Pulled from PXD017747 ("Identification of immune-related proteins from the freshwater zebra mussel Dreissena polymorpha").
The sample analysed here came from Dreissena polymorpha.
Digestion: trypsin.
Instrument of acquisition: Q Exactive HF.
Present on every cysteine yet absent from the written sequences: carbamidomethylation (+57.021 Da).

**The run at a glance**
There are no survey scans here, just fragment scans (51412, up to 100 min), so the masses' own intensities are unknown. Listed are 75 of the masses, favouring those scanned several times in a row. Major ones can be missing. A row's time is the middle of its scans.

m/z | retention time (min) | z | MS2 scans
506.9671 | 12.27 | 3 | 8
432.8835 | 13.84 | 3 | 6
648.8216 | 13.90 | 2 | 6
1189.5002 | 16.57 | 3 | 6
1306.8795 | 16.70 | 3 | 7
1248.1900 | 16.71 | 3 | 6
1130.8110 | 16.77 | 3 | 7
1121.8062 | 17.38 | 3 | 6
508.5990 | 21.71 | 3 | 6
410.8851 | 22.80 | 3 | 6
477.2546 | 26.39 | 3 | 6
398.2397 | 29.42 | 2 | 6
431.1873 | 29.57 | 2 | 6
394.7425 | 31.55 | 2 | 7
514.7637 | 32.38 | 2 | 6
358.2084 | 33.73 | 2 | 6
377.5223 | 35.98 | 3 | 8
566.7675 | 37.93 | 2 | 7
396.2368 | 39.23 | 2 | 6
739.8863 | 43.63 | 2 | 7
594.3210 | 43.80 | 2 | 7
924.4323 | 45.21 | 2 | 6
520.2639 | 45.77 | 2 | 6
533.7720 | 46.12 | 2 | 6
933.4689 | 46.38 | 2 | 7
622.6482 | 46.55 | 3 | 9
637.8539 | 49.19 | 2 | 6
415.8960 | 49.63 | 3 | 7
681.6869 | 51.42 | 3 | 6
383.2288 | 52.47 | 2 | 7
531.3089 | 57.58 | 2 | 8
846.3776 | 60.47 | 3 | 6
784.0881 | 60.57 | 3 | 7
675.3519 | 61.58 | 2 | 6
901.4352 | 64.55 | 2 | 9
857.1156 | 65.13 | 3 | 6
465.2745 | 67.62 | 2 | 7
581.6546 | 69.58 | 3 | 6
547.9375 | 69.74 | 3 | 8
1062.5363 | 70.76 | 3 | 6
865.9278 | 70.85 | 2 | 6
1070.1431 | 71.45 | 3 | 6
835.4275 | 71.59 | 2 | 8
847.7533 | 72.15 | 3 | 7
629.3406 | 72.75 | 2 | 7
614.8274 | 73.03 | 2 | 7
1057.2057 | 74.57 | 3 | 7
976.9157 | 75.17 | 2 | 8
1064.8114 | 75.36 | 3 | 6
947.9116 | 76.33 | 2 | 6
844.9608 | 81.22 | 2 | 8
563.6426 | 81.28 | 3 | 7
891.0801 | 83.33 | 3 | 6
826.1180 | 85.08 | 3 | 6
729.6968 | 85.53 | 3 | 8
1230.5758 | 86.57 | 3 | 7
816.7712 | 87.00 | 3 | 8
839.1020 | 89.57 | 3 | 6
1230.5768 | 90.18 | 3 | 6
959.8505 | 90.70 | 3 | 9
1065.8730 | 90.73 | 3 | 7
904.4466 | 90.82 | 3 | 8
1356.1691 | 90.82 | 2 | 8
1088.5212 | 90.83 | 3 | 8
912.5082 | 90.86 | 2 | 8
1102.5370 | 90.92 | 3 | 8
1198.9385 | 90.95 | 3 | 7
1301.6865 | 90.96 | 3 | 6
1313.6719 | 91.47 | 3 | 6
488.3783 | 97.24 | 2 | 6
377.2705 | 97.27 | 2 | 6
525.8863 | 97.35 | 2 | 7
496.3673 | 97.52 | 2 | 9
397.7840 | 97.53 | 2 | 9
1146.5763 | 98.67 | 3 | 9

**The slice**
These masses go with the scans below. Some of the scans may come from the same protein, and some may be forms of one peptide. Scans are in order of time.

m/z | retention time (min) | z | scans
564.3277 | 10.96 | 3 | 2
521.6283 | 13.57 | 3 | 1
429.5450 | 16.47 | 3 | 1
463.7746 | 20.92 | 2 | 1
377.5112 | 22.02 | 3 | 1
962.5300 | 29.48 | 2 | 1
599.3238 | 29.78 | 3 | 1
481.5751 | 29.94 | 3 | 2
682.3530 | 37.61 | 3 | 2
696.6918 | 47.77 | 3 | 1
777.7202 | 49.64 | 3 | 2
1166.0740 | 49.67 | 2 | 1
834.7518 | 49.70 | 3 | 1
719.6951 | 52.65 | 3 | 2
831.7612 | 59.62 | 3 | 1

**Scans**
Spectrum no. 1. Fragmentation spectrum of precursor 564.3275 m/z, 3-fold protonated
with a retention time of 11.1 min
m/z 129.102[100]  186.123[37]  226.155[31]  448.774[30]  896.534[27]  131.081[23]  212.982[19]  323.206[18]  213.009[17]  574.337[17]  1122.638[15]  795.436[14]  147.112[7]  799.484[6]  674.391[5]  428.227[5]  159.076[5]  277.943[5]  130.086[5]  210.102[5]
Likeliest peptide: SAGKPKPEPPKPAMKK - highly likely, 90%
Assignments: 147.112 = y(1) +K; 574.337 = y(5); 799.484 = y(7) +PK; 896.534 = y(8) +P; 448.774 = y(8)++; 1122.638 = y(10) +PE; 674.391 = y(12)++ +PK; 159.076 = b(2) +SA; 795.436 = b(8); 129.102 = y(1)-H2O; 130.086 = y(1)-NH3; 131.081 = a(2); 323.206 = int(PKP)

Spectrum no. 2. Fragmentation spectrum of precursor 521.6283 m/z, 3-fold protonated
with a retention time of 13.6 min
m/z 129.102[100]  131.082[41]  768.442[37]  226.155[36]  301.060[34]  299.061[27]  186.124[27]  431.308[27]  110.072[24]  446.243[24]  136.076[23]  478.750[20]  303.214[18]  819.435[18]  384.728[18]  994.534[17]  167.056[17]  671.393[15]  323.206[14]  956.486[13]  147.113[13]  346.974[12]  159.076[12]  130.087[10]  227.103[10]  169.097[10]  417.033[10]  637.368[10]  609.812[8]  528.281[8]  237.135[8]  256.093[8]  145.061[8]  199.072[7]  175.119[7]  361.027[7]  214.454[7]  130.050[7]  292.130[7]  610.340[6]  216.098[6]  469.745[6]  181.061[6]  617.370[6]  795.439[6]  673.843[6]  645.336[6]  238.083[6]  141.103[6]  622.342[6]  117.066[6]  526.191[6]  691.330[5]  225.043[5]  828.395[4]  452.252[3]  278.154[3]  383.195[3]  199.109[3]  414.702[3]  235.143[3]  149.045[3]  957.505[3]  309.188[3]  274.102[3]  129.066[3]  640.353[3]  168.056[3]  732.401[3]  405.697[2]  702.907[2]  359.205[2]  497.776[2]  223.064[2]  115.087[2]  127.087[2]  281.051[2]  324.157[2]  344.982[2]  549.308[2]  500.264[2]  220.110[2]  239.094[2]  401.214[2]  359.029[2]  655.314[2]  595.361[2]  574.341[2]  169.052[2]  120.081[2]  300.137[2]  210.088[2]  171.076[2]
Relative to scan 1, this peptide measures about 128.10 Da lighter. Shared peaks include that scan's b(2), b(8) and y(1). Shifted by that mass, divided by the ion's charge: that scan's y(5) to 446.243 (y(4) here), y(7) to 671.393 (y(6) here), y(8) to 768.442 (y(7) here), y(8)++ to 384.728 (y(7)++ here), y(10) to 994.534 (y(9) here).
Likeliest peptide: SAGKPKPEPPKPAMK - almost certain, 99%
Assignments: 147.113 = y(1) +K; 278.154 = y(2) +M; 446.243 = y(4) +PA; 574.341 = y(5) +K; 671.393 = y(6) +P; 768.442 = y(7) +P; 384.728 = y(7)++; 994.534 = y(9) +PE; 497.776 = y(9)++; 610.340 = y(11)++ +PK; 702.907 = y(13)++ +GK; 159.076 = b(2) +SA; 216.098 = b(3) +G; 795.439 = b(8); 129.102 = y(1)-H2O; 130.087 = y(1)-NH3; 131.082 = a(2); 300.137 = int(PAM); 323.206 = int(PKP); 324.157 = int(PEP); 452.252 = int(PKPE); 549.308 = int(PKPEP); 622.342 = int(PPKPAM)

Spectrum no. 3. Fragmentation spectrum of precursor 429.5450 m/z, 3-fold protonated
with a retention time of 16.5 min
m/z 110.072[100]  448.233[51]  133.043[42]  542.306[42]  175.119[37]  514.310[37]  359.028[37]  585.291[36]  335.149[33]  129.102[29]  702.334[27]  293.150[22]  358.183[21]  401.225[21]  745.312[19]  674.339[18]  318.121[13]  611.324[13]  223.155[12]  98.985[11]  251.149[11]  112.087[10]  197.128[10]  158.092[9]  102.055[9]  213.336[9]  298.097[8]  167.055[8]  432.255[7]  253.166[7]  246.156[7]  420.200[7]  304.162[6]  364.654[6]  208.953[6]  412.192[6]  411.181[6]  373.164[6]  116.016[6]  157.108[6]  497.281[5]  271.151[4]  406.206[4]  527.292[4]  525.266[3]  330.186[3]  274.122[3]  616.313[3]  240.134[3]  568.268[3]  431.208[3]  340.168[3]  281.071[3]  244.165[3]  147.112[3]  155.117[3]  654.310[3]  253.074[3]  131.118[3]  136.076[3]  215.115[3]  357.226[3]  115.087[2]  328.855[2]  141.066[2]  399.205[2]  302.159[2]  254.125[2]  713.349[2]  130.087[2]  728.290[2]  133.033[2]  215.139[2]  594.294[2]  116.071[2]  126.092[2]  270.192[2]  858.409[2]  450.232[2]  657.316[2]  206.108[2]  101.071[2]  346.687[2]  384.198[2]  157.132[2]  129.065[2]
Likeliest peptide: RNSALCHICR - almost certain, 99%
Assignments: 175.119 = y(1) +R; 335.149 = y(2) +C; 448.233 = y(3) +I; 585.291 = y(4) +H; 293.150 = y(4)++; 373.164 = y(5)++ +C; 858.409 = y(6) +L; 271.151 = b(2) +RN; 358.183 = b(3) +S; 215.115 = b(4)++ +A; 542.306 = b(5) +L; 702.334 = b(6) +C; 420.200 = b(7)++ +H; 157.108 = y(1)-H2O; 158.092 = y(1)-NH3; 318.121 = y(2)-NH3; 431.208 = y(3)-NH3; 568.268 = y(4)-NH3; 728.290 = y(5)-NH3; 364.654 = y(5)-NH3++; 254.125 = b(2)-NH3; 412.192 = b(4)-NH3; 206.108 = b(4)-H2O++; 330.186 = a(3); 514.310 = a(5); 674.339 = a(6); 223.155 = int(HI-CO); 251.149 = int(HI); 274.122 = int(LC); 298.097 = int(CH); 411.181 = int(LCH); 110.072 = immonium H; 112.087 = immonium R-NH3; 133.043 = immonium C(cam)

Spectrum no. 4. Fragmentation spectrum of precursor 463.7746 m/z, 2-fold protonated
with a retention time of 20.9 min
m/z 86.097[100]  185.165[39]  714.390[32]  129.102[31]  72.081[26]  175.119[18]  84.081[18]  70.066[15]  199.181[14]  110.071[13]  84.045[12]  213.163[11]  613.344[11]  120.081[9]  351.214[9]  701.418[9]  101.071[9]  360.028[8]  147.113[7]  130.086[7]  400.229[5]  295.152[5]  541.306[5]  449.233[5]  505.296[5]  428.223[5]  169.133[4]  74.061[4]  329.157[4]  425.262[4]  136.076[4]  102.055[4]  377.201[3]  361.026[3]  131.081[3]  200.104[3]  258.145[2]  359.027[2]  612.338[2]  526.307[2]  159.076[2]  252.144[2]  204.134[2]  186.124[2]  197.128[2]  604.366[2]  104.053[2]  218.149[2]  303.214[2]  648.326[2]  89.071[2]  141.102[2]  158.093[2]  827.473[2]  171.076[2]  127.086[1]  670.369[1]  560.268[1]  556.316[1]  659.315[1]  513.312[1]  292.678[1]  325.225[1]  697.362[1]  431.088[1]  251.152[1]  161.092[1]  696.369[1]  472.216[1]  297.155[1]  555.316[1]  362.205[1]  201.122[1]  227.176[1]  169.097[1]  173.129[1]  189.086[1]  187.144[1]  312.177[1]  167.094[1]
Likeliest peptide: VITSTLHR - almost certain, 99%
Assignments: 175.119 = y(1) +R; 312.177 = y(2) +H; 425.262 = y(3) +L; 526.307 = y(4) +T; 613.344 = y(5) +S; 714.390 = y(6) +T; 827.473 = y(7) +I; 158.093 = y(1)-NH3; 295.152 = y(2)-NH3; 697.362 = y(6)-NH3; 185.165 = a(2); 161.092 = int(TS-CO); 171.076 = int(TS-H2O); 189.086 = int(TS); 251.152 = int(LH); 72.081 = immonium V; 74.061 = immonium T; 86.097 = immonium L/I; 110.071 = immonium H
Probably co-isolated: LIPVKTEK, charge 2, m/z 464.30; its peaks: 147.113 = y(1); 227.176 = b(2); 377.201 = y(3); 505.296 = y(4); 604.366 = y(5); 701.418 = y(6)

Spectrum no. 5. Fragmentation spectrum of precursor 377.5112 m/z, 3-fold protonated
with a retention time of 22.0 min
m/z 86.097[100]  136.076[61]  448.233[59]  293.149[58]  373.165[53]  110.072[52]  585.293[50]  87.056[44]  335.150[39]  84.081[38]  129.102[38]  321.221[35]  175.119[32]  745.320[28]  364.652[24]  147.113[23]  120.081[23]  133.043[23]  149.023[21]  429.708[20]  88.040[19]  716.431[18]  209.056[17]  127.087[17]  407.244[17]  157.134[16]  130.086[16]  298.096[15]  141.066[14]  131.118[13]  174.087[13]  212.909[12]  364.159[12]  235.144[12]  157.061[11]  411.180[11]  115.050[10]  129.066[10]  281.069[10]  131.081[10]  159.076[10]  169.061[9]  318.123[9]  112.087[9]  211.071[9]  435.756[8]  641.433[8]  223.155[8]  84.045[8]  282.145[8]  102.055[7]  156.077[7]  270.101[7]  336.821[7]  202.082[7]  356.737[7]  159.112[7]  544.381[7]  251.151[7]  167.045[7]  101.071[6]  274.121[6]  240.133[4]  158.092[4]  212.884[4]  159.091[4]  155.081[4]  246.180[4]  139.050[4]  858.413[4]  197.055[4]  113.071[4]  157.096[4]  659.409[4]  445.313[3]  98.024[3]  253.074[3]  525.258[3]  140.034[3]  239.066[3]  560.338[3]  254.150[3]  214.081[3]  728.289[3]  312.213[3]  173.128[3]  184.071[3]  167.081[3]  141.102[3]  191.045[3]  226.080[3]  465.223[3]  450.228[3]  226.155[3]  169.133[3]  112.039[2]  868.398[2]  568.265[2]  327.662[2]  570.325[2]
Against scan 3, this peptide measures about 156.10 Da lighter. Recurring here: that scan's y(1), y(2), y(3), y(4), y(4)++, y(5)++ and y(6). Moved by the same mass: that scan's b(3) to 202.082 (b(2) here).
Likeliest peptide: NSALCHICR - almost certain, 99%
Assignments: 175.119 = y(1) +R; 335.150 = y(2) +C; 448.233 = y(3) +I; 585.293 = y(4) +H; 293.149 = y(4)++; 745.320 = y(5) +C; 373.165 = y(5)++; 858.413 = y(6) +L; 429.708 = y(6)++; 465.223 = y(7)++ +A; 202.082 = b(2) +NS; 158.092 = y(1)-NH3; 318.123 = y(2)-NH3; 568.265 = y(4)-NH3; 728.289 = y(5)-NH3; 364.652 = y(5)-NH3++; 184.071 = b(2)-H2O; 87.056 = a(1); 174.087 = a(2); 131.081 = int(SA-CO); 141.066 = int(SA-H2O); 159.076 = int(SA); 223.155 = int(HI-CO); 251.151 = int(HI); 270.101 = int(CH-CO); 274.121 = int(LC); 298.096 = int(CH); 411.180 = int(LCH); 86.097 = immonium L/I; 110.072 = immonium H; 112.087 = immonium R-NH3; 133.043 = immonium C(cam)

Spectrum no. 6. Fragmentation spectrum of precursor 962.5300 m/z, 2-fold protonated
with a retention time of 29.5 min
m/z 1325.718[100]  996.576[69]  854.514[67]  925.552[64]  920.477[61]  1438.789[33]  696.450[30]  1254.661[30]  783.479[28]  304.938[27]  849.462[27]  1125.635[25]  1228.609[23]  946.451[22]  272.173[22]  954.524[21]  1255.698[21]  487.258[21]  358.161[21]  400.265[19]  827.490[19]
Likeliest peptide: KLDEIAEEAAASPAKKPR - almost certain, 99%
Assignments: 272.173 = y(2) +PR; 400.265 = y(3) +K; 696.450 = y(6) +PAK; 783.479 = y(7) +S; 854.514 = y(8) +A; 925.552 = y(9) +A; 996.576 = y(10) +A; 1125.635 = y(11) +E; 1254.661 = y(12) +E; 1325.718 = y(13) +A; 1438.789 = y(14) +I; 1228.609 = b(12); 358.161 = int(LDE)

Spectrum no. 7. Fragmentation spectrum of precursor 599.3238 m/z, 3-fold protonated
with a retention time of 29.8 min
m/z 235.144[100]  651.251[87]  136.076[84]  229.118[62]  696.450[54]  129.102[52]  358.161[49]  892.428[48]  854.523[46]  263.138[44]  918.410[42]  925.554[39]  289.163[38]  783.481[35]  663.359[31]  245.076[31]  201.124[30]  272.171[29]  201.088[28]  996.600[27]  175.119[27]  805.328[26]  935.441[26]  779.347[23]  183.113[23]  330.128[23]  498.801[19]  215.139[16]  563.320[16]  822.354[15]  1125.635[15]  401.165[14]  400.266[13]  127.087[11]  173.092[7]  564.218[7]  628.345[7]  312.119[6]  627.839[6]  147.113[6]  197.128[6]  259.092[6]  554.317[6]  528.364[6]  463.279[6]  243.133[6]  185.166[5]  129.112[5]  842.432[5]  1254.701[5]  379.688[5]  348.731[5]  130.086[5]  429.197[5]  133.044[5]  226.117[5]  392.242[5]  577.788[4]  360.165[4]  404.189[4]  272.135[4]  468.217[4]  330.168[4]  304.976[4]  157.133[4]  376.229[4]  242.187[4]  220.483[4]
Against scan 6, this peptide measures about 128.10 Da lighter. Recurring here: scan 6's y(2), y(3), y(6), y(7), y(8), y(9) and y(11).
Likeliest peptide: LDEIAEEAAASPAKKPR - almost certain, 99%
Assignments: 175.119 = y(1) +R; 272.171 = y(2) +P; 400.266 = y(3) +K; 528.364 = y(4) +K; 696.450 = y(6) +PA; 348.731 = y(6)++; 783.481 = y(7) +S; 392.242 = y(7)++; 854.523 = y(8) +A; 925.554 = y(9) +A; 463.279 = y(9)++; 996.600 = y(10) +A; 498.801 = y(10)++; 1125.635 = y(11) +E; 563.320 = y(11)++; 627.839 = y(12)++ +E; 663.359 = y(13)++ +A; 229.118 = b(2) +LD; 358.161 = b(3) +E; 554.317 = y(11)-H2O++; 201.124 = a(2); 330.168 = a(3); 312.119 = int(AEE-H2O); 330.128 = int(AEE); 401.165 = int(AEEA); 429.197 = int(DEIA); 129.112 = immonium R; 628.345 = y(12)++ iso1

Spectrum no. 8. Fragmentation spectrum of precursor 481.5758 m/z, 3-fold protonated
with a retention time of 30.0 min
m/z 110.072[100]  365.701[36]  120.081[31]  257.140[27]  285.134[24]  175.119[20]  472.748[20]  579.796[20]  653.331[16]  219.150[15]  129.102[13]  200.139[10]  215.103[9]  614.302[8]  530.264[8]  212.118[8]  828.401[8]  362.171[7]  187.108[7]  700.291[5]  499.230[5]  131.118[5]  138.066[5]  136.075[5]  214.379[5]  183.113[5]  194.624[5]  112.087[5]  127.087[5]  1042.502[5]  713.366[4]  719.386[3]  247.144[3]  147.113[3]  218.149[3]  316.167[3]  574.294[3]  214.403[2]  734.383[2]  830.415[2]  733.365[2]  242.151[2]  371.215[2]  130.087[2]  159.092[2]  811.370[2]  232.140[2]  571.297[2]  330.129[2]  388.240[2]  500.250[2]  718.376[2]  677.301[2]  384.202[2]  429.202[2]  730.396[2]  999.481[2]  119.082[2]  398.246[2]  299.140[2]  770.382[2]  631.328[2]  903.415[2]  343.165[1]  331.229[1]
Likeliest peptide: HFVDVDVNEGRR - almost certain, 99%
Assignments: 175.119 = y(1) +R; 388.240 = y(3) +GR; 194.624 = y(3)++; 631.328 = y(5) +NE; 316.167 = y(5)++; 730.396 = y(6) +V; 365.701 = y(6)++; 472.748 = y(8)++ +VD; 530.264 = y(9)++ +D; 579.796 = y(10)++ +V; 653.331 = y(11)++ +F; 285.134 = b(2) +HF; 384.202 = b(3) +V; 499.230 = b(4) +D; 371.215 = y(3)-NH3; 614.302 = y(5)-NH3; 713.366 = y(6)-NH3; 828.401 = y(7)-NH3; 257.140 = a(2); 187.108 = int(VD-CO); 215.103 = int(VD); 219.150 = int(FV-CO); 247.144 = int(FV); 330.129 = int(DVD); 362.171 = int(FVD); 110.072 = immonium H; 112.087 = immonium R-NH3; 120.081 = immonium F

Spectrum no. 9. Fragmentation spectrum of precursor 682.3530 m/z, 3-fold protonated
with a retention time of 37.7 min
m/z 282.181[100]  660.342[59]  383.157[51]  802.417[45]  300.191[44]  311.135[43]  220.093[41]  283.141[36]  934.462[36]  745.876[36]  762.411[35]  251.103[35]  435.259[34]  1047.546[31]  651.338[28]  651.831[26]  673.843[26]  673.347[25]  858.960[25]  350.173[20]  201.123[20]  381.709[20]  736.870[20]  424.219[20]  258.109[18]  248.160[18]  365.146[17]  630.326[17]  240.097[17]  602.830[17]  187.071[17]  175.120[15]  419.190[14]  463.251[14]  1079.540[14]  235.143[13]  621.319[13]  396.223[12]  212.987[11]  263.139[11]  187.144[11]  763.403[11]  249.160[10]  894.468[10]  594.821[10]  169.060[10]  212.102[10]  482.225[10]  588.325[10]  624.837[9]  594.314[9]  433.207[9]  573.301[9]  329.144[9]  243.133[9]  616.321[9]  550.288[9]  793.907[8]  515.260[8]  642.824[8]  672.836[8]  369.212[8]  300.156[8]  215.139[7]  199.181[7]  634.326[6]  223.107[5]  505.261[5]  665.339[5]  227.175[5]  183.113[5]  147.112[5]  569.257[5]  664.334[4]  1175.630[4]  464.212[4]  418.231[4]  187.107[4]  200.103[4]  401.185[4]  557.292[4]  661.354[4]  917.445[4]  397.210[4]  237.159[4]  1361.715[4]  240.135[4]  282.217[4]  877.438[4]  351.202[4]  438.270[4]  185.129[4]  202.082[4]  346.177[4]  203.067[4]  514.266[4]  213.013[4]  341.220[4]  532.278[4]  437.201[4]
Likeliest peptide: EGAALLEGEKLGDTRQETK - almost certain, 99%
Assignments: 147.112 = y(1) +K; 248.160 = y(2) +T; 505.261 = y(4) +QE; 661.354 = y(5) +R; 762.411 = y(6) +T; 381.709 = y(6)++; 877.438 = y(7) +D; 934.462 = y(8) +G; 1047.546 = y(9) +L; 1175.630 = y(10) +K; 588.325 = y(10)++; 1361.715 = y(12) +GE; 745.876 = y(13)++ +E; 802.417 = y(14)++ +L; 858.960 = y(15)++ +L; 894.468 = y(16)++ +A; 187.071 = b(2) +EG; 258.109 = b(3) +A; 329.144 = b(4) +A; 917.445 = y(8)-NH3; 672.836 = y(12)-NH3++; 736.870 = y(13)-H2O++; 793.907 = y(14)-NH3++; 169.060 = b(2)-H2O; 240.097 = b(3)-H2O; 311.135 = b(4)-H2O; 424.219 = b(5)-H2O; 200.103 = int(GAA); 300.156 = int(LEG); 515.260 = int(TRQE)

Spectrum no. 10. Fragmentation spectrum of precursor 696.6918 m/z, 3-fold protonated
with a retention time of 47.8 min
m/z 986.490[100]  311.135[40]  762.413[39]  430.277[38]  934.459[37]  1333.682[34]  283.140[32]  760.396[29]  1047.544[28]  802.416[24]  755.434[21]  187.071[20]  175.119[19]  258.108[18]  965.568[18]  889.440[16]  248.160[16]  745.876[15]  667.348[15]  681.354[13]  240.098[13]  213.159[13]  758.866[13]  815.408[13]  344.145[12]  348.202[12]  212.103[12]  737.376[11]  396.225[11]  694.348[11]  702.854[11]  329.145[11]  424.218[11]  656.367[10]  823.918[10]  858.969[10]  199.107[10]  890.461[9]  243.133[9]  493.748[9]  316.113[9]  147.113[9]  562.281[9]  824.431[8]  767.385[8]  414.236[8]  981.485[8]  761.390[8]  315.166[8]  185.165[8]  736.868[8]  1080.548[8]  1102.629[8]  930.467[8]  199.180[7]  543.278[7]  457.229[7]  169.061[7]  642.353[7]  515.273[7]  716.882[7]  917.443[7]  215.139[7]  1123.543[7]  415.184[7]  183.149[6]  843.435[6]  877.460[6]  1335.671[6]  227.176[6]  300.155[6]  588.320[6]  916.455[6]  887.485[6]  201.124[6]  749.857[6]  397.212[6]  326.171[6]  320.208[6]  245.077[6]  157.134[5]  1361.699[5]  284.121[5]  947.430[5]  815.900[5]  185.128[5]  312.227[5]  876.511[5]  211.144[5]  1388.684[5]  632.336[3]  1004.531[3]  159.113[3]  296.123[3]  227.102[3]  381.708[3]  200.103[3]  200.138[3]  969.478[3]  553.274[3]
Likeliest peptide: no peptide assigned

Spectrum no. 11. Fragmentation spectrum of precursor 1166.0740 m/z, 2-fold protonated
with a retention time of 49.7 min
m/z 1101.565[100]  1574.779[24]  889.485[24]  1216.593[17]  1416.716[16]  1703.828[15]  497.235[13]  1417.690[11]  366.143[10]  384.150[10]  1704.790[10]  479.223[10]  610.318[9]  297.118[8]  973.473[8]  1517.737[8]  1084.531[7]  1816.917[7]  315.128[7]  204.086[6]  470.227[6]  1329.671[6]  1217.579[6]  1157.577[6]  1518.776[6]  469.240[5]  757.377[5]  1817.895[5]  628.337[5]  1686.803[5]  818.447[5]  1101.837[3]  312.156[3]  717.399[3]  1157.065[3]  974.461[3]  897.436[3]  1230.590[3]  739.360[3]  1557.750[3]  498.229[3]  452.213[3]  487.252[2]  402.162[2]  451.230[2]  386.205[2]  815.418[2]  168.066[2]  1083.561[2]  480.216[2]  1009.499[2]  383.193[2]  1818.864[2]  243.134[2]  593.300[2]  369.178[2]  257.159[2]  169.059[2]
Likeliest peptide: EGQSLLEGTSIDPDATTRGQQK - almost certain, 99%
Assignments: 717.399 = y(6); 818.447 = y(7) +T; 889.485 = y(8) +A; 1101.565 = y(10) +PD; 1216.593 = y(11) +D; 1329.671 = y(12) +I; 1416.716 = y(13) +S; 1517.737 = y(14) +T; 1574.779 = y(15) +G; 1703.828 = y(16) +E; 1816.917 = y(17) +L; 315.128 = b(3) +EGQ; 402.162 = b(4) +S; 628.337 = b(6) +LL; 757.377 = b(7) +E; 1230.590 = b(12); 257.159 = y(2)-H2O; 386.205 = y(3)-NH3; 1083.561 = y(10)-H2O; 1084.531 = y(10)-NH3; 1557.750 = y(15)-NH3; 1686.803 = y(16)-NH3; 169.059 = b(2)-H2O; 297.118 = b(3)-H2O; 384.150 = b(4)-H2O; 497.235 = b(5)-H2O; 498.229 = b(5)-NH3; 610.318 = b(6)-H2O; 739.360 = b(7)-H2O; 897.436 = b(9)-H2O; 1157.065 = parent-H2O++; 1157.577 = parent-NH3++; 243.134 = int(LE)

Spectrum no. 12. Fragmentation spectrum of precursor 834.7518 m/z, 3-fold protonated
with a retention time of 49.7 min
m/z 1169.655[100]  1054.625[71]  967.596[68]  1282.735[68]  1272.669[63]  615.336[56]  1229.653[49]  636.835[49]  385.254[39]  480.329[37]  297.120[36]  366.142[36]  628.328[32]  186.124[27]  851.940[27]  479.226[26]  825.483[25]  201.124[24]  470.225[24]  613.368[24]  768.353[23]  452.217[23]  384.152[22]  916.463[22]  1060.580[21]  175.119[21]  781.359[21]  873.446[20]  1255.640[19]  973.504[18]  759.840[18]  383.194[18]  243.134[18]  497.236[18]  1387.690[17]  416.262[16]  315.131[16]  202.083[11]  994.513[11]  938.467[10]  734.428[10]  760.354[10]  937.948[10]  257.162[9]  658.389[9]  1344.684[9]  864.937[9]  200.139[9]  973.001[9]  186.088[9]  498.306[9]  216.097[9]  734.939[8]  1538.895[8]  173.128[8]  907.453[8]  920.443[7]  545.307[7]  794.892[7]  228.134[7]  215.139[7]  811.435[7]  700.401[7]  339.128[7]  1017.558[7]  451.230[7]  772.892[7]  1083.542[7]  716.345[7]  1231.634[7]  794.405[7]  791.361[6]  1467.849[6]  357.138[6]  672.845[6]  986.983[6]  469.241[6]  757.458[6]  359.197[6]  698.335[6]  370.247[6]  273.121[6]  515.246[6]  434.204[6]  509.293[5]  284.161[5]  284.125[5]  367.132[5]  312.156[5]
Likeliest peptide: EGQSLLEGTSIDPDATTRGQQK[Carbamyl]K - less likely, 35%
Assignments: 1060.580 = y(9); 1272.669 = y(11) +PD; 636.835 = y(11)++; 1387.690 = y(12) +D; 794.405 = y(14)++ +SI; 873.446 = y(16)++ +GT; 937.948 = y(17)++ +E; 994.513 = y(18)++ +L; 315.131 = b(3) +EGQ; 515.246 = b(5) +SL; 628.328 = b(6) +L; 1255.640 = y(11)-NH3; 864.937 = y(16)-NH3++; 297.120 = b(3)-H2O; 384.152 = b(4)-H2O; 497.236 = b(5)-H2O; 273.121 = int(GQS); 284.125 = int(PDA)

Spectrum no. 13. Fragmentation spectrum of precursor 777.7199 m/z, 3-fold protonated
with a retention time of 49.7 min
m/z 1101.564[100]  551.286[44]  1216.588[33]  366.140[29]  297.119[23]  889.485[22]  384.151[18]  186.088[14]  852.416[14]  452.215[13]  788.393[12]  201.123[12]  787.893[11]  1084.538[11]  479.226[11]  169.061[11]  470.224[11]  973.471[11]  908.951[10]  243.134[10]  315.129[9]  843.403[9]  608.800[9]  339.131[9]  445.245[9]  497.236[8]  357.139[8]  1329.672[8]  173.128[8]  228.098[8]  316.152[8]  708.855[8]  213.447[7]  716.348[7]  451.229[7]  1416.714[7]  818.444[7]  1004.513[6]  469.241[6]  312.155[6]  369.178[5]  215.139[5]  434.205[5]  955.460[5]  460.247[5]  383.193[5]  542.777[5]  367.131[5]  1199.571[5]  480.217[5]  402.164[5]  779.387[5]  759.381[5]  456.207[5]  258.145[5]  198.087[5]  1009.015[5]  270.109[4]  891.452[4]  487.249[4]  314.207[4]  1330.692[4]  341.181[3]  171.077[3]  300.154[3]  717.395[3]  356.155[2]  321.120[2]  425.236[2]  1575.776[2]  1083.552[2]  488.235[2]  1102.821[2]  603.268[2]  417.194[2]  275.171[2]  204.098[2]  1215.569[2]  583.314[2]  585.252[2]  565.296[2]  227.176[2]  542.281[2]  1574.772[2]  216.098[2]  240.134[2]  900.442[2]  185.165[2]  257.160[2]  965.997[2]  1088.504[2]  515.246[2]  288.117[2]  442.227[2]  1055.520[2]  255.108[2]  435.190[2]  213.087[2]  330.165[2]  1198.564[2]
The same neutral mass as scan 11, at another charge and at about the same time. Recurring here: that scan's y(6), y(7), y(8), y(10), y(11), y(12), y(13) and y(15).
Likeliest peptide: EGQSLLEGTSIDPDATTRGQQK - almost certain, 99%
Assignments: 275.171 = y(2) +QK; 460.247 = y(4) +GQ; 717.395 = y(6) +TR; 818.444 = y(7) +T; 889.485 = y(8) +A; 445.245 = y(8)++; 1004.513 = y(9) +D; 1101.564 = y(10) +P; 551.286 = y(10)++; 1216.588 = y(11) +D; 608.800 = y(11)++; 1329.672 = y(12) +I; 1416.714 = y(13) +S; 708.855 = y(13)++; 759.381 = y(14)++ +T; 1574.772 = y(15) +G; 787.893 = y(15)++; 852.416 = y(16)++ +E; 908.951 = y(17)++ +L; 1009.015 = y(19)++ +SL; 315.129 = b(3) +EGQ; 402.164 = b(4) +S; 515.246 = b(5) +L; 257.160 = y(2)-H2O; 258.145 = y(2)-NH3; 1083.552 = y(10)-H2O; 1084.538 = y(10)-NH3; 542.281 = y(10)-H2O++; 542.777 = y(10)-NH3++; 1198.564 = y(11)-H2O; 1199.571 = y(11)-NH3; 779.387 = y(15)-NH3++; 843.403 = y(16)-H2O++; 900.442 = y(17)-NH3++; 169.061 = b(2)-H2O; 297.119 = b(3)-H2O; 384.151 = b(4)-H2O; 497.236 = b(5)-H2O; 487.249 = a(5); 173.128 = int(SL-CO); 186.088 = int(GQ); 198.087 = int(QS-H2O); 201.123 = int(SL); 213.087 = int(DP); 215.139 = int(LE-CO); 216.098 = int(QS); 227.176 = int(LL); 243.134 = int(LE); 270.109 = int(EGT-H2O); 288.117 = int(EGT); 300.154 = int(LEG); 314.207 = int(SLL); 316.152 = int(SID); 417.194 = int(TSID); 788.393 = y(15)++ iso1; 1575.776 = y(15) iso1

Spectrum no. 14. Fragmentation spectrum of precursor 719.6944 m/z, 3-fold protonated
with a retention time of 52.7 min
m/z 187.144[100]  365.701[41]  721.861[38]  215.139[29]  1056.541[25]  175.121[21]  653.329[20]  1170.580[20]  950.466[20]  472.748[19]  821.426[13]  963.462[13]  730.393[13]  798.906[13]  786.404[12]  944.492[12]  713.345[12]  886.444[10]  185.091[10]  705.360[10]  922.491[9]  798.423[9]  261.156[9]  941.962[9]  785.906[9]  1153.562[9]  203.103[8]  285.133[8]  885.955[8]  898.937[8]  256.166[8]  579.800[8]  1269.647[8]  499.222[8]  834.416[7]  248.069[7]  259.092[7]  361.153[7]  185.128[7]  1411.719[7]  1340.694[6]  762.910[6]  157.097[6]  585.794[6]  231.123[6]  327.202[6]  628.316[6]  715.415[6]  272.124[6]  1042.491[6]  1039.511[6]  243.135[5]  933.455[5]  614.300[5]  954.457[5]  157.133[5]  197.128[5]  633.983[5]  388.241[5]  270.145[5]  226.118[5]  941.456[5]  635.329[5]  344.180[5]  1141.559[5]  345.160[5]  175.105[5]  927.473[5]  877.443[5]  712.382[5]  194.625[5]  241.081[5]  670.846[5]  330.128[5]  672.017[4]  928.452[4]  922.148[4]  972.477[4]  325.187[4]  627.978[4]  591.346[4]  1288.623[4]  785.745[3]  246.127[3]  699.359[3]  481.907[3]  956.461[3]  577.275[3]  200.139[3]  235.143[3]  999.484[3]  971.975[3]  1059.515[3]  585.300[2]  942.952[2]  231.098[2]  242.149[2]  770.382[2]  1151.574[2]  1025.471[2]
Likeliest peptide: not identified

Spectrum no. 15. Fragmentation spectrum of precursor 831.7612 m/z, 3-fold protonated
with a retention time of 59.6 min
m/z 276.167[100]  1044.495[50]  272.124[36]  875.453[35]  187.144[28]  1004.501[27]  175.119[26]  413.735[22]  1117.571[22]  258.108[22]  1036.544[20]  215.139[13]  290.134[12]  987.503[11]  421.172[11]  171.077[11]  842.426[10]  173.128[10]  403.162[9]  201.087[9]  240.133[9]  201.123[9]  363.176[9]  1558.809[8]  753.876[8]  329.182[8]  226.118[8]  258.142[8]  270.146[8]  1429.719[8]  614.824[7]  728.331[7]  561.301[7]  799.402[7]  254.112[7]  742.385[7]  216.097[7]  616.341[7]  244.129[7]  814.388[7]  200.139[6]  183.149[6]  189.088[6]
Likeliest peptide: STTMVNTAKEGAALLEGEKLGDTR at M+1 - highly likely, 90%
Assignments: 175.119 = y(1) +R; 276.167 = y(2) +T; 561.301 = y(5) +LGD; 875.453 = y(8) +GEK; 1004.501 = y(9) +E; 1117.571 = y(10) +L; 1558.809 = y(15); 1036.544 = y(20)++; 189.088 = b(2) +ST; 290.134 = b(3) +T; 421.172 = b(4) +M; 216.097 = y(4)-NH3++; 171.077 = b(2)-H2O; 272.124 = b(3)-H2O; 403.162 = b(4)-H2O; 200.139 = int(AK); 240.133 = int(KE-H2O); 258.108 = int(EGA); 258.142 = int(KE); 329.182 = int(AKE)

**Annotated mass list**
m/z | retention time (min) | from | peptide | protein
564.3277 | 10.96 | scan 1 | SAGKPKPEPPKPAMKK | Uncharacterized protein (A0A9D4HBB2)
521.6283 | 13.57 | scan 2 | SAGKPKPEPPKPAMK | Uncharacterized protein (A0A9D4HBB2)
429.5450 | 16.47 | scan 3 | RNSALCHICR | Saposin B-type domain-containing protein (A0A9D4M8H1)
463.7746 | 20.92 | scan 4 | VITSTLHR | Saposin B-type domain-containing protein (A0A9D4M8H1)
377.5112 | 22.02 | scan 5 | NSALCHICR | Saposin B-type domain-containing protein (A0A9D4M8H1)
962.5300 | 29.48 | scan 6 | KLDEIAEEAAASPAKKPR | Uncharacterized protein (A0A9D4HBB2)
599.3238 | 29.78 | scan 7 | LDEIAEEAAASPAKKPR | Uncharacterized protein (A0A9D4HBB2)
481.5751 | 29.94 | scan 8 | HFVDVDVNEGRR | Uncharacterized protein (A0A9D4HBB2)
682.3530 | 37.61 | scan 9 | EGAALLEGEKLGDTRQETK | Uncharacterized protein (A0A9D4HBB2)
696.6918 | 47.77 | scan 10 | not assigned | -
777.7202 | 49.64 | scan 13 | EGQSLLEGTSIDPDATTRGQQK | Uncharacterized protein (A0A9D4HBB2)
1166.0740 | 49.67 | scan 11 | EGQSLLEGTSIDPDATTRGQQK | Uncharacterized protein (A0A9D4HBB2)
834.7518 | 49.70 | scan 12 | EGQSLLEGTSIDPDATTRGQQK[Carbamyl]K (only a guess) | Uncharacterized protein (A0A9D4HBB2), if the peptide is right
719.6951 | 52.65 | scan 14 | not assigned | -
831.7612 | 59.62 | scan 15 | STTMVNTAKEGAALLEGEKLGDTR at M+1 | Uncharacterized protein (A0A9D4HBB2)

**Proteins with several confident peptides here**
- Scans 1, 2, 6, 7, 8, 9, 11, 13 and 15: 8 peptides of Uncharacterized protein (DPMN_130614, A0A9D4HBB2). These scans cover residues 38-77, 81-108, 131-142 and 145-160 of its 208 residues. Scan 12 may belong here too.
- Scans 3, 4 and 5: 3 peptides of Saposin B-type domain-containing protein (DPMN_034941, A0A9D4M8H1). These scans cover residues 76-93 of its 249 residues.